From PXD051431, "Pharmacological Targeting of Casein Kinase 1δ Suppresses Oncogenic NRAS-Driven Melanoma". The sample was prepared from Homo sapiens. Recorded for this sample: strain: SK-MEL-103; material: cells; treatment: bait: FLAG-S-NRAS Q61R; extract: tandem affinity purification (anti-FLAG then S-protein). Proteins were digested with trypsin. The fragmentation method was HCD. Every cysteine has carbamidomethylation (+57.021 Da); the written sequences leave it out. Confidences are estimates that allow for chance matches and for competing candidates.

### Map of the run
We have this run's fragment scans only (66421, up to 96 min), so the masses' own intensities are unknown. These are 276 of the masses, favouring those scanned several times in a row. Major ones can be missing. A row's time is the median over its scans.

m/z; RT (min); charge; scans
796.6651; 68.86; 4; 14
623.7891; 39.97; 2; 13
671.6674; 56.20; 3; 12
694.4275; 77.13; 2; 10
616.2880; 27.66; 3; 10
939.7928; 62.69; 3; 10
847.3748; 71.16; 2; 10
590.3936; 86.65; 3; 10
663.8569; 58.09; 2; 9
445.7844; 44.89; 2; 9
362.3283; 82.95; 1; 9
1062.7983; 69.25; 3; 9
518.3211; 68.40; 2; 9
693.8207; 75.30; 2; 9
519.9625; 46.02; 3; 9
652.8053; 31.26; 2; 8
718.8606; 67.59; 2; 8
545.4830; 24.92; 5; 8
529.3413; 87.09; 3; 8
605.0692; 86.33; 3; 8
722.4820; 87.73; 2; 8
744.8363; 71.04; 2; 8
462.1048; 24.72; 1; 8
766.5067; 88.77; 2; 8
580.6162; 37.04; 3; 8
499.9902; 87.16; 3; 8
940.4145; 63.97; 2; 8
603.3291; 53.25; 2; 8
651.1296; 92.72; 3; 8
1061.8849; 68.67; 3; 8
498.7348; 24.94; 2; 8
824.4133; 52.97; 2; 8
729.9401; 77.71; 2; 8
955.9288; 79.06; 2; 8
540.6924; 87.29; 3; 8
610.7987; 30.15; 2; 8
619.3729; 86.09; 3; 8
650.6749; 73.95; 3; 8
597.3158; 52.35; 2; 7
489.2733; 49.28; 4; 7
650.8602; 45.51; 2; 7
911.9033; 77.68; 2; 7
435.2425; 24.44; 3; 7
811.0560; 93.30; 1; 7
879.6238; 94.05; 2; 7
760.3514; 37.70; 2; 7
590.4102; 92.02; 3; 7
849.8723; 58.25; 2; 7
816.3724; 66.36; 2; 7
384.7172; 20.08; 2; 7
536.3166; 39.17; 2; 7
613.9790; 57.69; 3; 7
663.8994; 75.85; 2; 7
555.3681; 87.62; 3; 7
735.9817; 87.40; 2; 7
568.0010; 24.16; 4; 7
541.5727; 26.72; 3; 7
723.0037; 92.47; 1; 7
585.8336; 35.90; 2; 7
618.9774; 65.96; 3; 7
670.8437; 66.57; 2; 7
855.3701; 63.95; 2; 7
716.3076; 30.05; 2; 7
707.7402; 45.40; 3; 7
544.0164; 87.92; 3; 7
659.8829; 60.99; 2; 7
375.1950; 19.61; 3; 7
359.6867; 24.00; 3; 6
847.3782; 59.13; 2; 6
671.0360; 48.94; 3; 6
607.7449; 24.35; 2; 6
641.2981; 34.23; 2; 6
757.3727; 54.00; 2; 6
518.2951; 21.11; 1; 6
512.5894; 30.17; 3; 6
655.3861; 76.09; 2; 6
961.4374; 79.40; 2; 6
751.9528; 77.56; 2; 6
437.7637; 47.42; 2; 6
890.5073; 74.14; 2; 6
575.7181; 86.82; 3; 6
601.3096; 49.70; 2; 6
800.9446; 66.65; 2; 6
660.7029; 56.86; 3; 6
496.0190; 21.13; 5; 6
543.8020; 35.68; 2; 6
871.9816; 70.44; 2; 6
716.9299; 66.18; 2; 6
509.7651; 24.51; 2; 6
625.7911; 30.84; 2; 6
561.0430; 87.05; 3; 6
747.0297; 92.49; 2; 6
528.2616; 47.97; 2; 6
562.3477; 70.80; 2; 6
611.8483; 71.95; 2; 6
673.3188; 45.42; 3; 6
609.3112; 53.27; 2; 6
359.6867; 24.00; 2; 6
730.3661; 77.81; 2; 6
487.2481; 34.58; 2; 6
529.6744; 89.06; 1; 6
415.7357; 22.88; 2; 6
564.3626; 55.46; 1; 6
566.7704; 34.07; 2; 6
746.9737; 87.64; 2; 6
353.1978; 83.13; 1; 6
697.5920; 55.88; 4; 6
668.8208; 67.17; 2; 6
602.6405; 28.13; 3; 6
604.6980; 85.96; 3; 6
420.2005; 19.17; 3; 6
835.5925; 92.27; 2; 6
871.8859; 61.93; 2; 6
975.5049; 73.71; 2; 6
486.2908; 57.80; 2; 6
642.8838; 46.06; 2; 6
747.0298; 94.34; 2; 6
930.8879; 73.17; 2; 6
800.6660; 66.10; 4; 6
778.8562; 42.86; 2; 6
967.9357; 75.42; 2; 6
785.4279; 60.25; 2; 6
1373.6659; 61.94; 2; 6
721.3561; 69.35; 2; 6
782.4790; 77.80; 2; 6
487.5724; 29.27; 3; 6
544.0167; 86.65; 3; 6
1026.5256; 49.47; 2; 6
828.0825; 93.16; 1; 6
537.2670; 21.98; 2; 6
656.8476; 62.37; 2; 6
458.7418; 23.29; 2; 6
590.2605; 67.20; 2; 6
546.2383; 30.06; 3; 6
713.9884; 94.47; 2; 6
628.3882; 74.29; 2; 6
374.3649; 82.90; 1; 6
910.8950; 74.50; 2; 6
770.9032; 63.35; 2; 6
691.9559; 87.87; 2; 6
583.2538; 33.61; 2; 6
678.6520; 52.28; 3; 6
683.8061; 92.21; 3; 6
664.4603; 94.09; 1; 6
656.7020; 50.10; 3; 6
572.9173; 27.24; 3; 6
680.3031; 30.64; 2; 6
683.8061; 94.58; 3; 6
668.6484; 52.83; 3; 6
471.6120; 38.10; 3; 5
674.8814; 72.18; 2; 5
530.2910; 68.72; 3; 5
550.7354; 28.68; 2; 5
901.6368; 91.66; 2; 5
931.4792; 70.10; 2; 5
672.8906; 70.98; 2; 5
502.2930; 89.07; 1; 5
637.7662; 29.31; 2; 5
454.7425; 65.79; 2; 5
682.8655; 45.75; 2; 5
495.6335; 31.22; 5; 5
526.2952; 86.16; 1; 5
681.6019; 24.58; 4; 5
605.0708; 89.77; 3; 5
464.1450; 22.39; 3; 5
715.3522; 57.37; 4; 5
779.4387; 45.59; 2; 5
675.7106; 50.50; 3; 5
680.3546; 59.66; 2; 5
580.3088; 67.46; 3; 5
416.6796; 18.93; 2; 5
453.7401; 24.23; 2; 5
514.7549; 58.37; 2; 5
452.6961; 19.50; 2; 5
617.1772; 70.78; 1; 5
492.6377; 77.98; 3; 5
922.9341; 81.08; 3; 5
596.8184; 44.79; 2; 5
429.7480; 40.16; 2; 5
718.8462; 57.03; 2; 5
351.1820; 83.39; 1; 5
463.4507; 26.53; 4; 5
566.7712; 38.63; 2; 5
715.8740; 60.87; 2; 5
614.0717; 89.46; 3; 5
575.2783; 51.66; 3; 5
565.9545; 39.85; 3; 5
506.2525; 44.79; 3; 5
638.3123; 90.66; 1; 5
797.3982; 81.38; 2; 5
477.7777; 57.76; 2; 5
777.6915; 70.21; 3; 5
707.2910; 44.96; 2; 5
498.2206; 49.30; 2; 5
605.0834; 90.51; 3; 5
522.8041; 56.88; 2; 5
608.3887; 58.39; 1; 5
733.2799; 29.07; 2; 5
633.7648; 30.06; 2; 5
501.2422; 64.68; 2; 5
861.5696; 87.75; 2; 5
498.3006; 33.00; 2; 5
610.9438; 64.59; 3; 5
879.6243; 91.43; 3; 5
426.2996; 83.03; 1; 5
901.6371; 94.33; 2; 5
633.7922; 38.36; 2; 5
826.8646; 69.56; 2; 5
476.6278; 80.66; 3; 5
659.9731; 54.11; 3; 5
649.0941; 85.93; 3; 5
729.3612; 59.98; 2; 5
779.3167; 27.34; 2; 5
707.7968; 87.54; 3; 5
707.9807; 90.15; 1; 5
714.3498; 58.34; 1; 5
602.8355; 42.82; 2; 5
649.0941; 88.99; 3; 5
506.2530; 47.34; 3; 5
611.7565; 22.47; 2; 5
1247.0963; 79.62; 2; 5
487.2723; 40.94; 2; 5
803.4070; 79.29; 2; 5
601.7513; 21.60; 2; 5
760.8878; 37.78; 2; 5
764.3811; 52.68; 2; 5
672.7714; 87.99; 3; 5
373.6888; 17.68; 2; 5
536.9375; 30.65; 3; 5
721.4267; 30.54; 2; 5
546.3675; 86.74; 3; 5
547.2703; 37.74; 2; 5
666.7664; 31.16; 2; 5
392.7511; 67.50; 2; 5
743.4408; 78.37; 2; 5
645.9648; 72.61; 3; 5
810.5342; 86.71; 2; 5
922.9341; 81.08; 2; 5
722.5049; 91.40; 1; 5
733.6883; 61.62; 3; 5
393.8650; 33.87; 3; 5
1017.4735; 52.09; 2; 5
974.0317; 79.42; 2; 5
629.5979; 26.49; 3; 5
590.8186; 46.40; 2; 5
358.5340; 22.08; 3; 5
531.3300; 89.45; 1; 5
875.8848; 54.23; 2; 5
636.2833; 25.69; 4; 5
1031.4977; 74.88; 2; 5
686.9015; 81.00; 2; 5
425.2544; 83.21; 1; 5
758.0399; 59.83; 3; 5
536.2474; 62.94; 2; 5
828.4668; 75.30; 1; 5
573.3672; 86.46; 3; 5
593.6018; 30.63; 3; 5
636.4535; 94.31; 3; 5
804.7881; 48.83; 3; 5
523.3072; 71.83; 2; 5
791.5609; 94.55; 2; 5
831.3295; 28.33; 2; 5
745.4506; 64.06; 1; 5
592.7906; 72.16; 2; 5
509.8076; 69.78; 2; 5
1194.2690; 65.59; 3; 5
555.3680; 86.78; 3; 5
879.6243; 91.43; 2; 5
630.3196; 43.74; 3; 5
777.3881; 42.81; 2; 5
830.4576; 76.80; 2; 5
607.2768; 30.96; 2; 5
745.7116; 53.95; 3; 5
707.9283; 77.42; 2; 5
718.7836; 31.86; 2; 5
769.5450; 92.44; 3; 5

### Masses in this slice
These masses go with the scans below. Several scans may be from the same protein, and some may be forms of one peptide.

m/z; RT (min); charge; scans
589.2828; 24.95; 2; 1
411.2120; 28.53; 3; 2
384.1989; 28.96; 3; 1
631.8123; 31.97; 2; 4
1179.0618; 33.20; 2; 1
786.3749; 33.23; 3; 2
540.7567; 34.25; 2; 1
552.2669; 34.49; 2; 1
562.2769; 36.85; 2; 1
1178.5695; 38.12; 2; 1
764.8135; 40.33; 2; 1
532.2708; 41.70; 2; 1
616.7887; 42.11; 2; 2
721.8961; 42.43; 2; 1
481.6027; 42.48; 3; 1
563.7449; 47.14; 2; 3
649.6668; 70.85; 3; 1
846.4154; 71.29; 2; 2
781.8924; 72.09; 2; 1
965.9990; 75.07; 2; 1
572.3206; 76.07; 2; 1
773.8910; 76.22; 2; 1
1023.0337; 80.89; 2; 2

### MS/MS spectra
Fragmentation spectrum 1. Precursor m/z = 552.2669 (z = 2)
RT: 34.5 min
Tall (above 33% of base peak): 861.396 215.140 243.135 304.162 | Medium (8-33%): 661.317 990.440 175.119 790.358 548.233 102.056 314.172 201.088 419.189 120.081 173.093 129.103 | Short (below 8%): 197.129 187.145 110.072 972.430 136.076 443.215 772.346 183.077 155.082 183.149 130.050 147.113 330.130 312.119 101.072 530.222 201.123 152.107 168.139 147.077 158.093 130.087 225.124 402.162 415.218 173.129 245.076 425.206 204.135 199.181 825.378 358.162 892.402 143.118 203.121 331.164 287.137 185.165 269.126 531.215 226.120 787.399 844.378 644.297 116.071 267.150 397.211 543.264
ID: LEAELEDER (99%)
From: Myosin-10 (MYH10, P35580)
Labelled peaks: immonium E = 102.06 | y1-17 = 158.09 | internal-EA-28 = 173.09 | y1 = 175.12 | internal-EA-18 = 183.08 | internal-EA = 201.09 | a2 = 215.14 | b2-18 = 225.12 | b2 = 243.14 | internal-ED = 245.08 | y2-17 = 287.14 | y2 = 304.16 | internal-EAE-18 = 312.12 | b3 = 314.17 | internal-EAE = 330.13 | y5^2 = 331.16 | internal-LED = 358.16 | y3-17 = 402.16 | a4 = 415.22 | y3 = 419.19 | b4-18 = 425.21 | b4 = 443.22 | y4-18 = 530.22 | parent-18^2 = 543.26 | y4 = 548.23 | y5 = 661.32 | y6-18 = 772.35 | y6 = 790.36 | y7-17 = 844.38 | y7 = 861.40 | y8-18 = 972.43 | y8 = 990.44

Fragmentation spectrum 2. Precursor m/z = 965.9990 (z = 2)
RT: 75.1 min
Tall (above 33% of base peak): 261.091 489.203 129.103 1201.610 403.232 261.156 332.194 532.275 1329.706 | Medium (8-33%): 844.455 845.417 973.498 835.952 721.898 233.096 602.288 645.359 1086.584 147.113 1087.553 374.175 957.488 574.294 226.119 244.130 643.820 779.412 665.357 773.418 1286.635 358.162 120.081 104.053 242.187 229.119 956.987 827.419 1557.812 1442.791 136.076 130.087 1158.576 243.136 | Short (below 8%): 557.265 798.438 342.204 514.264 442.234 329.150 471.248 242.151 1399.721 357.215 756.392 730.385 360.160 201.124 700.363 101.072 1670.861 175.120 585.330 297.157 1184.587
ID: MEIDLKDLEAQIEAANK (99%)
From: Myosin-10 (MYH10, P35580)
Labelled peaks: immonium Q = 101.07 | immonium M = 104.05 | y1-18 = 129.10 | y1-17 = 130.09 | y1 = 147.11 | internal-ID-28 = 201.12 | internal-ID = 229.12 | a2 = 233.10 | internal-QI = 242.15 | internal-LK = 242.19 | internal-EI = 243.14 | y2-17 = 244.13 | b2 = 261.09 | y2 = 261.16 | y3 = 332.19 | internal-IDL = 342.20 | internal-DLK = 357.22 | internal-EID = 358.16 | b3 = 374.18 | y4 = 403.23 | internal-LEAQ = 442.23 | internal-EIDL = 471.25 | b4 = 489.20 | y5-18 = 514.26 | y5 = 532.28 | a5 = 574.29 | b5 = 602.29 | b11^2 = 643.82 | y6 = 645.36 | y12^2 = 665.36 | b12^2 = 700.36 | y13^2 = 721.90 | b6 = 730.39 | y7-17 = 756.39 | y7 = 773.42 | y14^2 = 779.41 | y15^2 = 835.95 | y8 = 844.46 | b7 = 845.42 | parent-18^2 = 956.99 | parent-17^2 = 957.49 | y9 = 973.50 | y10 = 1086.58 | b10 = 1158.58 | y11-17 = 1184.59 | y11 = 1201.61 | b11 = 1286.64 | y12 = 1329.71 | b12 = 1399.72 | y13 = 1442.79 | y14 = 1557.81

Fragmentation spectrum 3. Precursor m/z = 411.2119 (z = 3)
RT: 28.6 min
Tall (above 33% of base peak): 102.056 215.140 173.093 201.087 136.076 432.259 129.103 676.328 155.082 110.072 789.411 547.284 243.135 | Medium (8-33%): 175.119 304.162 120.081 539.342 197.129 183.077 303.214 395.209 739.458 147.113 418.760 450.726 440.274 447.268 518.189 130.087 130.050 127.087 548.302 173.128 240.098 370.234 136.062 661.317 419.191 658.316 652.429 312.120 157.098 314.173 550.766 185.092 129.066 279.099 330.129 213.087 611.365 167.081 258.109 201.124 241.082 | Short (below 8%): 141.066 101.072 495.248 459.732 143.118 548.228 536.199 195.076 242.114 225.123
Against scan 1, this peptide measures about 128.09 Da heavier. Shared peaks include scan 1's b2 and b3. Shifted by that mass: scan 1's y1 to 303.21 (y2 here), y2 to 432.26 (y3 here), y3 to 547.28 (y4 here), y4 to 676.33 (y5 here), y5 to 789.41 (y6 here).
ID: LEAELEDERK (99%)
From: Myosin-10 (MYH10, P35580)
Labelled peaks: immonium E = 102.06 | y1-18 = 129.10 | y1-17 = 130.09 | y1 = 147.11 | a2 = 215.14 | b2-18 = 225.12 | b2 = 243.14 | y2 = 303.21 | internal-EAE-18 = 312.12 | b3 = 314.17 | internal-EAE = 330.13 | y6^2 = 395.21 | y3 = 432.26 | y7-18^2 = 450.73 | y7^2 = 459.73 | y8^2 = 495.25 | y4 = 547.28 | y9-18^2 = 550.77 | y5-18 = 658.32 | y5 = 676.33 | y6 = 789.41

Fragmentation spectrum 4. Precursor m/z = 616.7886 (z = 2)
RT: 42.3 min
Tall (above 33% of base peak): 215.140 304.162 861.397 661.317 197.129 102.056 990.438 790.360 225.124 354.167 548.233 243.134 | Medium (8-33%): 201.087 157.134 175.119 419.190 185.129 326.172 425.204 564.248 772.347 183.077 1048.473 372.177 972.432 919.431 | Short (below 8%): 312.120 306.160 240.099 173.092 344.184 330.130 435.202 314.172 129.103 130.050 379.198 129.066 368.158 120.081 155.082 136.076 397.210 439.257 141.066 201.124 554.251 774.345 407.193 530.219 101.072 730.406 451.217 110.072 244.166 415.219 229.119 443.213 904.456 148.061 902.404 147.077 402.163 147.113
Compared with scan 1, this peptide measures about 129.04 Da heavier. Shared peaks include that scan's y1, y2, y3, y4, y5, y6, y7 and y8. Shifted by that mass: that scan's b2 to 372.18 (b3 here), b3 to 443.21 (b4 here).
ID: ELEAELEDER (99%)
From: Myosin-10 (MYH10, P35580)
Labelled peaks: a1 = 102.06 | internal-EA-28 = 173.09 | y1 = 175.12 | internal-EA-18 = 183.08 | internal-EA = 201.09 | a2 = 215.14 | b2-18 = 225.12 | b2 = 243.13 | y2 = 304.16 | internal-EAE-18 = 312.12 | internal-LEA = 314.17 | internal-EAE = 330.13 | a3 = 344.18 | b3-18 = 354.17 | b3 = 372.18 | y3-17 = 402.16 | a4 = 415.22 | y3 = 419.19 | b4-18 = 425.20 | b4 = 443.21 | y4-18 = 530.22 | y4 = 548.23 | b5-18 = 554.25 | y5 = 661.32 | y6-18 = 772.35 | y6 = 790.36 | y7 = 861.40 | y8-18 = 972.43 | y8 = 990.44

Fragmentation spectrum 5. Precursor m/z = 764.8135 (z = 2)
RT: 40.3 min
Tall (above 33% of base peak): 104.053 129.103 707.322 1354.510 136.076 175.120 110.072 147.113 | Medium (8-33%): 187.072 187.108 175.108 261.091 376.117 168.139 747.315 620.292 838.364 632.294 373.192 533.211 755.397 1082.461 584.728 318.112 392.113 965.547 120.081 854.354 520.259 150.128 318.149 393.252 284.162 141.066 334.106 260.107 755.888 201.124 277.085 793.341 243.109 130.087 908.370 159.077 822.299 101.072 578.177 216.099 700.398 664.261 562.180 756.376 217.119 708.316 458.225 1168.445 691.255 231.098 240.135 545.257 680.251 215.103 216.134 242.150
ID: ADMEDLM[Oxidation]SSKDDVG (70%); or ADM[Oxidation]EDLMSSKDDVG (25%)
From: Myosin-10 (MYH10, P35580)
Labelled peaks for the leading candidate: immonium M = 104.05 | a2 = 159.08 | y2 = 175.11 | b2 = 187.07 | b3 = 318.11 | internal-DME = 376.12 | internal-KDDV = 458.23 | b5 = 562.18 | y6 = 620.29 | y7 = 707.32 | b7 = 822.30 | y8 = 854.35 | y10 = 1082.46 | b12 = 1354.51

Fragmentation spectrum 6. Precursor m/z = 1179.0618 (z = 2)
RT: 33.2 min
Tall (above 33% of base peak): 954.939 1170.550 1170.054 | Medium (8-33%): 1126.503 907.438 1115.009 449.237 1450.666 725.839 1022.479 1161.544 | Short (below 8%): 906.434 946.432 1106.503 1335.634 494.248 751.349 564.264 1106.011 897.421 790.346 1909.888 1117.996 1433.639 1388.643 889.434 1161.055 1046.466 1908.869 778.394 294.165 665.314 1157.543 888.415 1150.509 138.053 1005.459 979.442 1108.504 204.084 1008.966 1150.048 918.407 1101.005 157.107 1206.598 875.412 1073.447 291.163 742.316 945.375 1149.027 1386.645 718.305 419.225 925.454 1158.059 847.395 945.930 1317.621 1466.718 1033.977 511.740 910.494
ID: RHAEQERDELADEITN[Deamidated]SASGK (99%)
From: Myosin-10 (MYH10, P35580)
Labelled peaks: y3 = 291.16 | b2 = 294.17 | y5 = 449.24 | b4 = 494.25 | y10^2 = 511.74 | y6 = 564.26 | y7 = 665.31 | b12^2 = 725.84 | b6 = 751.35 | y8 = 778.39 | b13^2 = 790.35 | b15-18^2 = 888.42 | b7-18 = 889.43 | b15^2 = 897.42 | b7 = 907.44 | b16-18^2 = 945.93 | b16-17^2 = 946.43 | b16^2 = 954.94 | b8-17 = 1005.46 | b8 = 1022.48 | b18^2 = 1033.98 | y20^2 = 1101.01 | b20^2 = 1106.01 | b20^2 isotope = 1106.50 | parent-18^2 = 1170.05 | parent-17^2 = 1170.55 | y12 = 1206.60 | b11-18 = 1317.62 | b11 = 1335.63 | b12-17 = 1433.64 | b12 = 1450.67 | b16 = 1908.87 | b16 isotope = 1909.89

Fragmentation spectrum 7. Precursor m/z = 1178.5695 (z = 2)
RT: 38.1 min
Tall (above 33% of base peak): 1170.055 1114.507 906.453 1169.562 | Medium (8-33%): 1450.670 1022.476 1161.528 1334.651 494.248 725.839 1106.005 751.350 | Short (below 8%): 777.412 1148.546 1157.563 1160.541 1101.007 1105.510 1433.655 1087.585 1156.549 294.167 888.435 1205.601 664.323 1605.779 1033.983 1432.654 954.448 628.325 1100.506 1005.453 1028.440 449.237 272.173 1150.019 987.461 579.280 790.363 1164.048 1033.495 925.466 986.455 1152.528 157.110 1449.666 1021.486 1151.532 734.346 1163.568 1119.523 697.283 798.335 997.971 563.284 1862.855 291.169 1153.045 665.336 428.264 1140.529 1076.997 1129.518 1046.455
Compared with scan 6, the neutral mass is about 0.98 Da lighter. Shared peaks include scan 6's b4, b6, b8, b12, b12^2, b13^2, y3 and y5. Shifted by that mass, divided by the ion's charge: scan 6's b16^2 to 954.45, b18^2 to 1033.50, b20^2 to 1105.51, y6 to 563.28, y7 to 664.32.
ID: RHAEQERDELADEITNSASGK (99%)
From: Myosin-10 (MYH10, P35580)
Labelled peaks: y3 = 291.17 | b2 = 294.17 | y5 = 449.24 | b4 = 494.25 | y6 = 563.28 | y7 = 664.32 | b12^2 = 725.84 | b6 = 751.35 | y8 = 777.41 | b13^2 = 790.36 | y9-18 = 888.44 | y9 = 906.45 | b16^2 = 954.45 | y18-18^2 = 987.46 | b17^2 = 997.97 | b8-17 = 1005.45 | y10 = 1021.49 | b8 = 1022.48 | b18^2 = 1033.50 | b19^2 = 1077.00 | y20^2 = 1100.51 | y20^2 isotope = 1101.01 | b20^2 = 1105.51 | b20^2 isotope = 1106.01 | b9 = 1151.53 | b9 isotope = 1152.53 | parent-18^2 = 1169.56 | parent-17^2 = 1170.06 | y12 = 1205.60 | y13 = 1334.65 | b12-18 = 1432.65 | b12-17 = 1433.66 | y14 = 1449.67 | b12 = 1450.67 | y15 = 1605.78 | y17 = 1862.86

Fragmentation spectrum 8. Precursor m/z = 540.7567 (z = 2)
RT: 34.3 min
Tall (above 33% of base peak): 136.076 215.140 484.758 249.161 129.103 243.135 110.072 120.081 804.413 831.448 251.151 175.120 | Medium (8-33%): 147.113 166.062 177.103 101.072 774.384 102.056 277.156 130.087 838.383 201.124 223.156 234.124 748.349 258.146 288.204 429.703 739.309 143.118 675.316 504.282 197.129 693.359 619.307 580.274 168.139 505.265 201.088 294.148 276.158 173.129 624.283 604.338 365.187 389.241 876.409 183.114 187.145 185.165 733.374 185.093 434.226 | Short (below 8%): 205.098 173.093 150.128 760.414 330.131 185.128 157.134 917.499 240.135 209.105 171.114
ID: LEVN[Deamidated]MQAM[Oxidation]K (90%)
From: Myosin-10 (MYH10, P35580)
Labelled peaks: immonium Q = 101.07 | immonium E = 102.06 | y1-18 = 129.10 | y1-17 = 130.09 | y1 = 147.11 | a2 = 215.14 | b2 = 243.14 | y2 = 294.15 | y3 = 365.19 | y5 = 624.28 | y6-64 = 675.32 | y6 = 739.31 | y7-64 = 774.38 | y7 = 838.38

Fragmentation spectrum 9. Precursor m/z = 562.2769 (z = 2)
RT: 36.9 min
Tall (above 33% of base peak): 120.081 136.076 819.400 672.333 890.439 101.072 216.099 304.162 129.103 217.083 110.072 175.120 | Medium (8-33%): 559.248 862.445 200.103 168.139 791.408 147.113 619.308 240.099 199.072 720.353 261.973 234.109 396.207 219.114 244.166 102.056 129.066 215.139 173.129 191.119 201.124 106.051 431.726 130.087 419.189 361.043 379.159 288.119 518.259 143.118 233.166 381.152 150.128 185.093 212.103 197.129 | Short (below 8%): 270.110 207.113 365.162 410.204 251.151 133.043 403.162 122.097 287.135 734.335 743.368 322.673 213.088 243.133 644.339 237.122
ID: ASRDEIFAQS (99%)
From: Myosin-10 (MYH10, P35580)
Labelled peaks: immonium Q = 101.07 | immonium E = 102.06 | y1 = 106.05 | immonium F = 120.08 | y2-18 = 216.10 | y2-17 = 217.08 | y2 = 234.11 | y3-18 = 287.14 | y3-17 = 288.12 | b7^2 = 410.20 | b5 = 559.25 | a6 = 644.34 | b6 = 672.33 | a7 = 791.41 | b7 = 819.40 | a8 = 862.45 | b8 = 890.44

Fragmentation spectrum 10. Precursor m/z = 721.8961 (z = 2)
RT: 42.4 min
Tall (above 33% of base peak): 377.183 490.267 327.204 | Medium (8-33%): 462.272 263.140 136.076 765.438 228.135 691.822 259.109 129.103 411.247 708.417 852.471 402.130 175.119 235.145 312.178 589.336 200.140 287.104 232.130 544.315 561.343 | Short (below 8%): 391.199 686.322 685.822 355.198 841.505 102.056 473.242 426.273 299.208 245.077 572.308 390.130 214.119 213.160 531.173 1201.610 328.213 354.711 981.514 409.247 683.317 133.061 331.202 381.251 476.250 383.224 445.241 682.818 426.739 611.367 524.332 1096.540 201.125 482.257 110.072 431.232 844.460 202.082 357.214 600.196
ID: LKDLEAQIEAANK (25%); or RFSAASNLRQHR (15%)
From: Myosin-10 (MYH10, P35580), if the peptide is right
Labelled peaks for the leading candidate: immonium E = 102.06 | y1-18 = 129.10 | b3 = 357.21 | y8 = 844.46 | y11 = 1201.61

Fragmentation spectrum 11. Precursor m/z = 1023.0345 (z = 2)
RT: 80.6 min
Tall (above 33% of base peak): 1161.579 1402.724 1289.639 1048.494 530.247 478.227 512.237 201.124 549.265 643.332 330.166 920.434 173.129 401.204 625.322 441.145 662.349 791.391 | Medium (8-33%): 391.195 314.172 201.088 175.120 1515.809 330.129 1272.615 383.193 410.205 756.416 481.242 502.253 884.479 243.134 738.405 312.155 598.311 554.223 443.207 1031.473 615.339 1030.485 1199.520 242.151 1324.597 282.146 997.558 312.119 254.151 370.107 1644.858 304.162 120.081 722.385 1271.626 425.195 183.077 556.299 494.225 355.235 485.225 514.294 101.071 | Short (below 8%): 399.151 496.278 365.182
ID: SLEAEILQLQEELASSER (99%)
From: Myosin-10 (MYH10, P35580)
Labelled peaks: immonium Q = 101.07 | a2 = 173.13 | y1 = 175.12 | internal-EA-18 = 183.08 | internal-EA = 201.09 | b2 = 201.12 | internal-LQ = 242.15 | internal-LE = 243.13 | y2 = 304.16 | internal-EAE-18 = 312.12 | b3-18 = 312.16 | internal-LEA = 314.17 | internal-EAE = 330.13 | b3 = 330.17 | internal-ILQ = 355.24 | b4-18 = 383.19 | y3 = 391.20 | b4 = 401.20 | y4 = 478.23 | a5 = 502.25 | b5-18 = 512.24 | b5 = 530.25 | y5 = 549.27 | a6 = 615.34 | b6-18 = 625.32 | b6 = 643.33 | y6 = 662.35 | b7-18 = 738.41 | b7 = 756.42 | y7 = 791.39 | b8 = 884.48 | y8 = 920.43 | b9 = 997.56 | y9-18 = 1030.49 | y9-17 = 1031.47 | y9 = 1048.49 | y10 = 1161.58 | y11-18 = 1271.63 | y11-17 = 1272.62 | y11 = 1289.64 | y12 = 1402.72 | y13 = 1515.81 | y14 = 1644.86

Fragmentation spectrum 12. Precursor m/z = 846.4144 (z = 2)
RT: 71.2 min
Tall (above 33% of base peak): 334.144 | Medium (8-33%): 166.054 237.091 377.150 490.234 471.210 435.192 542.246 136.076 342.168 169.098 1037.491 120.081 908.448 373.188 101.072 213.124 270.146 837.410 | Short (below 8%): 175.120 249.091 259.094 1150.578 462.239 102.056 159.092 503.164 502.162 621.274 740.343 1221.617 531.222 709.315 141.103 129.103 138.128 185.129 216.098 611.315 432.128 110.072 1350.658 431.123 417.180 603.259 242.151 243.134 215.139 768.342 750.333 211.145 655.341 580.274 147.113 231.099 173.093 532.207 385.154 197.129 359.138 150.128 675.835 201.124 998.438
ID: [Formyl]-ALEEALEAKEEFER (85%)
From: Myosin-10 (MYH10, P35580)
Labelled peaks: immonium E = 102.06 | immonium F = 120.08 | y1 = 175.12 | a2 = 185.13 | b2 = 213.12 | b3 = 342.17 | b4 = 471.21 | b5 = 542.25 | y4 = 580.27 | y10^2 = 611.32 | b6 = 655.34 | y11^2 = 675.84 | y5 = 709.32 | y12^2 = 740.34 | y6 = 837.41 | y7 = 908.45 | y8 = 1037.49 | y9 = 1150.58 | y10 = 1221.62 | y11 = 1350.66

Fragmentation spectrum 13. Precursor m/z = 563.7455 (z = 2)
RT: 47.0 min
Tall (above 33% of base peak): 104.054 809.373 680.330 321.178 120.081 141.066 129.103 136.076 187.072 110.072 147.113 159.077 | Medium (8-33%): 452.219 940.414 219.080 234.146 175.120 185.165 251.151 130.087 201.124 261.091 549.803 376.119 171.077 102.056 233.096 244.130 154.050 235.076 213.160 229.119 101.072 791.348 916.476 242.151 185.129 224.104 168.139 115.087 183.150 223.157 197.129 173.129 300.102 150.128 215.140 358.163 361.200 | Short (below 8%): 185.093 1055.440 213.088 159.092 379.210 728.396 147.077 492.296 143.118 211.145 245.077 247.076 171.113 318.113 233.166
ID: ADMEDLMSSK (99%)
From: Myosin-10 (MYH10, P35580)
Labelled peaks: immonium E = 102.06 | immonium M = 104.05 | y1-18 = 129.10 | y1-17 = 130.09 | y1 = 147.11 | a2 = 159.08 | b2 = 187.07 | internal-DL-28 = 201.12 | internal-MS = 219.08 | internal-DL = 229.12 | internal-ME-28 = 233.10 | y2 = 234.15 | internal-ED = 245.08 | internal-DM = 247.08 | internal-ME = 261.09 | b3-18 = 300.10 | b3 = 318.11 | y3 = 321.18 | internal-EDL = 358.16 | internal-DME = 376.12 | y4 = 452.22 | y6 = 680.33 | y7 = 809.37 | y8 = 940.41 | y9 = 1055.44

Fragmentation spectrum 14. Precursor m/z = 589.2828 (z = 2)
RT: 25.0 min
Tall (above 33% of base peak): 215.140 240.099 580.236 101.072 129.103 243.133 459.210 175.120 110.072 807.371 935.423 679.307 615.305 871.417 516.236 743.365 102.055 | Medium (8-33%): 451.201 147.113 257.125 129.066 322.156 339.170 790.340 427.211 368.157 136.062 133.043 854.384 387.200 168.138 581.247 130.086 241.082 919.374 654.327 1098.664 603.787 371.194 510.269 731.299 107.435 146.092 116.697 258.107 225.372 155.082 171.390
ID: LEQQVEEM[Oxidation]R (99%)
From: Myosin-10 (MYH10, P35580)
Labelled peaks: immonium Q = 101.07 | immonium E = 102.06 | y1 = 175.12 | a2 = 215.14 | b2 = 243.13 | y2 = 322.16 | b3 = 371.19 | y3-64 = 387.20 | y3 = 451.20 | y7-18^2 = 459.21 | y4 = 580.24 | y5 = 679.31 | y6-64 = 743.37 | y6-17 = 790.34 | y6 = 807.37 | y7 = 935.42

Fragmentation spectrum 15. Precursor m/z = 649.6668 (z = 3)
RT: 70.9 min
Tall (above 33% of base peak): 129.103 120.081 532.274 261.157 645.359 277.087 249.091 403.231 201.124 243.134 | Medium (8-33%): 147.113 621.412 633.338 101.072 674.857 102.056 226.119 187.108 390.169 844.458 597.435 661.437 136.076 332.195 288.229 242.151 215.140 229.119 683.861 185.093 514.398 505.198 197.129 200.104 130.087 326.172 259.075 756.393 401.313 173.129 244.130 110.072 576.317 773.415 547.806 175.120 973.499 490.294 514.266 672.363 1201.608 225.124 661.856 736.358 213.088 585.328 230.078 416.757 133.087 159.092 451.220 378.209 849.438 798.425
Relative to scan 2, the neutral mass is about 16.00 Da heavier. Recurring here: that scan's y3, y4, y5, y6, y7, y8, y9 and y11. Shifted by that mass: scan 2's b2 to 277.09, b3 to 390.17, b4 to 505.20.
ID: M[Oxidation]EIDLKDLEAQIEAANK (99%)
From: Myosin-10 (MYH10, P35580)
Labelled peaks: immonium Q = 101.07 | immonium E = 102.06 | y1-18 = 129.10 | y1-17 = 130.09 | y1 = 147.11 | b2-64 = 213.09 | y2-17 = 244.13 | a2 = 249.09 | b2-18 = 259.08 | y2 = 261.16 | b2 = 277.09 | b3-64 = 326.17 | y3 = 332.20 | y7-18^2 = 378.21 | b3 = 390.17 | y4 = 403.23 | b4 = 505.20 | y5-18 = 514.27 | y5 = 532.27 | y6 = 645.36 | y7-17 = 756.39 | y7 = 773.42 | y8 = 844.46 | y9 = 973.50 | y11 = 1201.61

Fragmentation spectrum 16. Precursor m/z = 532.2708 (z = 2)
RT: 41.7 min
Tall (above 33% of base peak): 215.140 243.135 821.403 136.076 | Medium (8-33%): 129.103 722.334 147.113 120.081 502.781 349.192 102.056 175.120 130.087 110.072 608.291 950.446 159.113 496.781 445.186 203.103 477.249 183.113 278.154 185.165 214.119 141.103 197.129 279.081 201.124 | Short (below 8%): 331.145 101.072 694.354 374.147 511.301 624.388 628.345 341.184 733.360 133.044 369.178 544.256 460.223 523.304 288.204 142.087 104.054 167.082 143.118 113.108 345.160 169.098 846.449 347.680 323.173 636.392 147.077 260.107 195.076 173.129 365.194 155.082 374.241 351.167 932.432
Compared with scan 8, the neutral mass is about 16.97 Da lighter. Recurring here: that scan's b2 and y1. Shifted by that mass: that scan's y6 to 722.33, y7 to 821.40.
ID: LEVNMQAMK (99%)
From: Myosin-10 (MYH10, P35580)
Labelled peaks: immonium Q = 101.07 | immonium E = 102.06 | immonium M = 104.05 | y1-18 = 129.10 | y1-17 = 130.09 | y1 = 147.11 | internal-VN = 214.12 | a2 = 215.14 | b2 = 243.14 | internal-MQ = 260.11 | y2 = 278.15 | internal-MQA = 331.15 | internal-VNM = 345.16 | y3 = 349.19 | internal-NMQA = 445.19 | y4-17 = 460.22 | y4 = 477.25 | y5 = 608.29 | y6 = 722.33 | y7 = 821.40 | y8-18 = 932.43 | y8 = 950.45

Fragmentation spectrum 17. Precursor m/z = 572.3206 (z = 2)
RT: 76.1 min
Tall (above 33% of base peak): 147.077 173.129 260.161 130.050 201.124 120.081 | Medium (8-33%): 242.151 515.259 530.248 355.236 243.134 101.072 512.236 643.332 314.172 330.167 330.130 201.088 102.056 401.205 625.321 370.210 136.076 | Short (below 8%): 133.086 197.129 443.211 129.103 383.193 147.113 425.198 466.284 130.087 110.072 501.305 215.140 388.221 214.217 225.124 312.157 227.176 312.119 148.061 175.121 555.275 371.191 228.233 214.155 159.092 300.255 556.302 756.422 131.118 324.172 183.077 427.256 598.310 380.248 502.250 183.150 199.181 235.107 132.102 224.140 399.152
Against scan 11, the neutral mass is about 901.43 Da lighter. Recurring here: that scan's b2, b3, b4, b5, b6 and b7. Moved by the same mass: scan 11's y11 to 388.22 (y3 here), y12 to 501.31 (y4 here).
ID: SLEAEILQLQ (99%)
From: Myosin-10 (MYH10, P35580)
Labelled peaks: immonium Q = 101.07 | immonium E = 102.06 | y1-17 = 130.05 | y1 = 147.08 | a2 = 173.13 | internal-EA-18 = 183.08 | internal-IL-28 = 199.18 | internal-EA = 201.09 | b2 = 201.12 | internal-IL = 227.18 | y2-18 = 242.15 | y2-17 = 243.13 | y2 = 260.16 | internal-EAE-18 = 312.12 | b3-18 = 312.16 | internal-LEA = 314.17 | internal-EAE = 330.13 | b3 = 330.17 | internal-ILQ = 355.24 | y3-18 = 370.21 | y3-17 = 371.19 | b4-18 = 383.19 | y3 = 388.22 | b4 = 401.21 | internal-AEIL = 427.26 | y4 = 501.31 | a5 = 502.25 | b5-18 = 512.24 | b5 = 530.25 | b6-18 = 625.32 | b6 = 643.33 | b7 = 756.42

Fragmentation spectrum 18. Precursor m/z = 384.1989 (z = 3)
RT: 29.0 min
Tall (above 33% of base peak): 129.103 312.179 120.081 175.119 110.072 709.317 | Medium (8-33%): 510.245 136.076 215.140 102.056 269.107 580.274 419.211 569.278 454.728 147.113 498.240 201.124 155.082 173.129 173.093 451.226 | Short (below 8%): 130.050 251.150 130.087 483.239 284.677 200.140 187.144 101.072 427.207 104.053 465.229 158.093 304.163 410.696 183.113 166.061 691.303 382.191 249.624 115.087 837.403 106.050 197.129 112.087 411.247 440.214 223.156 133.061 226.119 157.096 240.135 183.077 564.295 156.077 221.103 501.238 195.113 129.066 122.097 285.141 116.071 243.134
Compared with scan 12, this peptide measures about 541.24 Da lighter. Recurring here: that scan's y1, y4 and y5.
ID: LEAKEEFER (99%)
From: Myosin-10 (MYH10, P35580)
Labelled peaks: immonium E = 102.06 | immonium R-17 = 112.09 | immonium F = 120.08 | y1-17 = 158.09 | y1 = 175.12 | a2 = 215.14 | y3^2 = 226.12 | b2 = 243.13 | y2 = 304.16 | y6-17^2 = 410.70 | y6^2 = 419.21 | y7^2 = 454.73 | y8-18^2 = 510.25 | y4 = 580.27 | y5-18 = 691.30 | y5 = 709.32

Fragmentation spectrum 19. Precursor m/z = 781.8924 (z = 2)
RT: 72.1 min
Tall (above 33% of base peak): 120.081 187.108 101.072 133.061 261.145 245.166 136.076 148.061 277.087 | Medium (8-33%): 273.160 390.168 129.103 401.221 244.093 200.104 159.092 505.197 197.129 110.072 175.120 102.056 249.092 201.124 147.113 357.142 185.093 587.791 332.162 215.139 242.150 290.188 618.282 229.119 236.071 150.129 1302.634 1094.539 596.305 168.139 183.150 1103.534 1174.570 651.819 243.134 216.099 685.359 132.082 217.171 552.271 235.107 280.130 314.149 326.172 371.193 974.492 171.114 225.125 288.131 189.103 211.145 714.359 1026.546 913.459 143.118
Compared with scan 15, this peptide measures about 384.21 Da lighter. Recurring here: that scan's b2, b3 and b4. Shifted by that mass: scan 15's y5 to 148.06 (y1 here), y6 to 261.15 (y2 here).
ID: M[Oxidation]EIDLKDLEAQIE (99%)
From: Myosin-10 (MYH10, P35580)
Labelled peaks: immonium Q = 101.07 | immonium E = 102.06 | y1 = 148.06 | y2-18 = 243.13 | a2 = 249.09 | y2 = 261.15 | b2 = 277.09 | b3-64 = 326.17 | y3-18 = 371.19 | b3 = 390.17 | b4 = 505.20 | b9^2 = 552.27 | b10^2 = 587.79 | b5 = 618.28 | b11^2 = 651.82 | b8 = 974.49 | b9 = 1103.53 | b10 = 1174.57 | b11 = 1302.63

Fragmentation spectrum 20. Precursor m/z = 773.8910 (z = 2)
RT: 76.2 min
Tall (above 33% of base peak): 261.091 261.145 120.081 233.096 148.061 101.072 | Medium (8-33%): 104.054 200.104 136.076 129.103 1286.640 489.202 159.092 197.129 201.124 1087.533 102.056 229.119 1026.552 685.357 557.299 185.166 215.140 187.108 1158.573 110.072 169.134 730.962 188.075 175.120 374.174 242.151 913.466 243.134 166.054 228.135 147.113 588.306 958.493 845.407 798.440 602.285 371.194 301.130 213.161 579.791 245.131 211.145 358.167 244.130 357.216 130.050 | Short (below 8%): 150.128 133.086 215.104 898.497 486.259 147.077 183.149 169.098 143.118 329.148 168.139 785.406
Against scan 19, the neutral mass is about 16.00 Da lighter. Recurring here: scan 19's y1 and y2. Shifted by that mass: scan 19's b2 to 261.09, b3 to 374.17, b4 to 489.20, b5 to 602.29, b8 to 958.49.
ID: MEIDLKDLEAQIE (99%)
From: Myosin-10 (MYH10, P35580)
Labelled peaks: immonium Q = 101.07 | immonium E = 102.06 | immonium M = 104.05 | y1-18 = 130.05 | y1 = 148.06 | internal-AQ = 200.10 | internal-ID-28 = 201.12 | internal-ID = 229.12 | a2 = 233.10 | internal-QI = 242.15 | y2-18 = 243.13 | internal-KD = 244.13 | b2 = 261.09 | y2 = 261.15 | internal-EAQ = 329.15 | internal-DLK = 357.22 | y3-18 = 371.19 | b3 = 374.17 | internal-KDLE = 486.26 | b4 = 489.20 | b10^2 = 579.79 | b5 = 602.29 | b7 = 845.41 | b8 = 958.49 | b9 = 1087.53 | b10 = 1158.57 | b11 = 1286.64

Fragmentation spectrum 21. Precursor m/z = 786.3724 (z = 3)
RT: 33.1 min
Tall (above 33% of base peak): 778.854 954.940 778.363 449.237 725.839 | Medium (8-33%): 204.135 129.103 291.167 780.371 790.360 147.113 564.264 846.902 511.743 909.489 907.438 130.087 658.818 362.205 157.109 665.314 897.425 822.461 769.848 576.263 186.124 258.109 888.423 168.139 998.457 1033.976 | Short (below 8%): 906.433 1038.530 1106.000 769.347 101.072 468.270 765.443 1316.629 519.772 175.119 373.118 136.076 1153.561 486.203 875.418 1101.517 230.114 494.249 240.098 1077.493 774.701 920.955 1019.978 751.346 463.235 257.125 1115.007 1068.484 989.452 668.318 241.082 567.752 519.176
The same neutral mass as scan 6, in a different charge state and at about the same time. Recurring here: that scan's b15^2, b16^2, b18^2, b20^2, y3, y5, y6 and y7.
ID: RHAEQERDELADEITN[Deamidated]SASGK (98%)
From: Myosin-10 (MYH10, P35580)
Labelled peaks: immonium Q = 101.07 | y1-18 = 129.10 | y1-17 = 130.09 | y1 = 147.11 | y2-18 = 186.12 | y2 = 204.14 | internal-EQ-28 = 230.11 | internal-EQ-18 = 240.10 | internal-EQ = 258.11 | y3 = 291.17 | y4 = 362.21 | y5 = 449.24 | b4 = 494.25 | b8^2 = 511.74 | y6 = 564.26 | b9-17^2 = 567.75 | b9^2 = 576.26 | y7 = 665.31 | b12^2 = 725.84 | b6 = 751.35 | parent-18^3 = 780.37 | b13^2 = 790.36 | b14^2 = 846.90 | b15-18^2 = 888.42 | b15^2 = 897.43 | b16^2 = 954.94 | b17-18^2 = 989.45 | b17^2 = 998.46 | b18^2 = 1033.98 | b19-18^2 = 1068.48 | b19^2 = 1077.49 | b20^2 = 1106.00

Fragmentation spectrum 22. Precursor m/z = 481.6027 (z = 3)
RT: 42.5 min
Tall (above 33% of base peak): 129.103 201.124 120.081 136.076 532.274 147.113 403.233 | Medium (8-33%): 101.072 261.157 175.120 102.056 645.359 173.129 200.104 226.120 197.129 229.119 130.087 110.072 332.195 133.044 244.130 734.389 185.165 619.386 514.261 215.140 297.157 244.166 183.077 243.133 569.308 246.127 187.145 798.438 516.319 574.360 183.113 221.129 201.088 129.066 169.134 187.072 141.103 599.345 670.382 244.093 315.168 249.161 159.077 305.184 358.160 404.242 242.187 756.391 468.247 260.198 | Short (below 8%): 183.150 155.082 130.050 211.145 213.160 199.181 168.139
Against scan 2, this peptide measures about 488.20 Da lighter. Recurring here: that scan's y1, y2, y3, y4, y5 and y6. Shifted by that mass: that scan's b6 to 242.19 (b2 here), b10 to 670.38 (b6 here), b11 to 798.44 (b7 here).
ID: LKDLEAQIEAANK (99%)
From: Myosin-10 (MYH10, P35580)
Labelled peaks: immonium Q = 101.07 | immonium E = 102.06 | y1-18 = 129.10 | y1-17 = 130.09 | y1 = 147.11 | b2 = 242.19 | y2-17 = 244.13 | y2 = 261.16 | y3-17 = 315.17 | y3 = 332.20 | internal-DLE = 358.16 | y4 = 403.23 | y5-18 = 514.26 | y5 = 532.27 | b5 = 599.35 | y6 = 645.36 | b6 = 670.38 | y7-17 = 756.39 | b7 = 798.44

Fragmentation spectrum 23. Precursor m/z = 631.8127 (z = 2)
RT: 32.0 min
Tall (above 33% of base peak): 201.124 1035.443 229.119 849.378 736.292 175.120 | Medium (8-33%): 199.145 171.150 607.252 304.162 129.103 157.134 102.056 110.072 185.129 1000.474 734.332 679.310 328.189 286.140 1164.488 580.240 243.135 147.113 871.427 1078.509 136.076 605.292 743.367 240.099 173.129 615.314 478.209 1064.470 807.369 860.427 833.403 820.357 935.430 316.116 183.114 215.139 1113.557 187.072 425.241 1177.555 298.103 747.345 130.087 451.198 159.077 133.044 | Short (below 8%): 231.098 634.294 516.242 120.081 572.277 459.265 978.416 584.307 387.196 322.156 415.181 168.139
ID: unassigned

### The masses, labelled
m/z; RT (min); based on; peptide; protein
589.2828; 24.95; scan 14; LEQQVEEM[Oxidation]R; MYH10
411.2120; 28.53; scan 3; LEAELEDERK; MYH10
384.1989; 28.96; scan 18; LEAKEEFER; MYH10
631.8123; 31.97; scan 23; no label; -
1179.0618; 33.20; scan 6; RHAEQERDELADEITN[Deamidated]SASGK; MYH10
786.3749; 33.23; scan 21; RHAEQERDELADEITN[Deamidated]SASGK; MYH10
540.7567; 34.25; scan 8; LEVN[Deamidated]MQAM[Oxidation]K; MYH10
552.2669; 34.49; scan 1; LEAELEDER; MYH10
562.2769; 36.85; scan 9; ASRDEIFAQS; MYH10
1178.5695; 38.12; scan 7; RHAEQERDELADEITNSASGK; MYH10
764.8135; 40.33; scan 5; ADMEDLM[Oxidation]SSKDDVG (site uncertain); MYH10
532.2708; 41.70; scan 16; LEVNMQAMK; MYH10
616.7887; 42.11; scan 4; ELEAELEDER; MYH10
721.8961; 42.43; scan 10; LKDLEAQIEAANK (only a guess); MYH10, if the peptide is right
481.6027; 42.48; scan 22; LKDLEAQIEAANK; MYH10
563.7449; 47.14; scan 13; ADMEDLMSSK; MYH10
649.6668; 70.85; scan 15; M[Oxidation]EIDLKDLEAQIEAANK; MYH10
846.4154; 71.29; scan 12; [Formyl]-ALEEALEAKEEFER; MYH10
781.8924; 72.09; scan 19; M[Oxidation]EIDLKDLEAQIE; MYH10
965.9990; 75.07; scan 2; MEIDLKDLEAQIEAANK; MYH10
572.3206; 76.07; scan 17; SLEAEILQLQ; MYH10
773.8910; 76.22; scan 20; MEIDLKDLEAQIE; MYH10
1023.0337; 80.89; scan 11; SLEAEILQLQEELASSER; MYH10

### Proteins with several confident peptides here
- Scans 1, 2, 3, 4, 5, 6, 7, 8, 9, 11, 12, 13, 14, 15, 16, 17, 18, 19, 20, 21 and 22: 16 peptides of Myosin-10 (MYH10, P35580). These scans cover residues 1491-1504, 1511-1524, 1537-1545, 1565-1573, 1600-1610, 1622-1638, 1666-1675, 1684-1701 and 1704-1724 of its 1976 residues. Scan 10 may belong here too.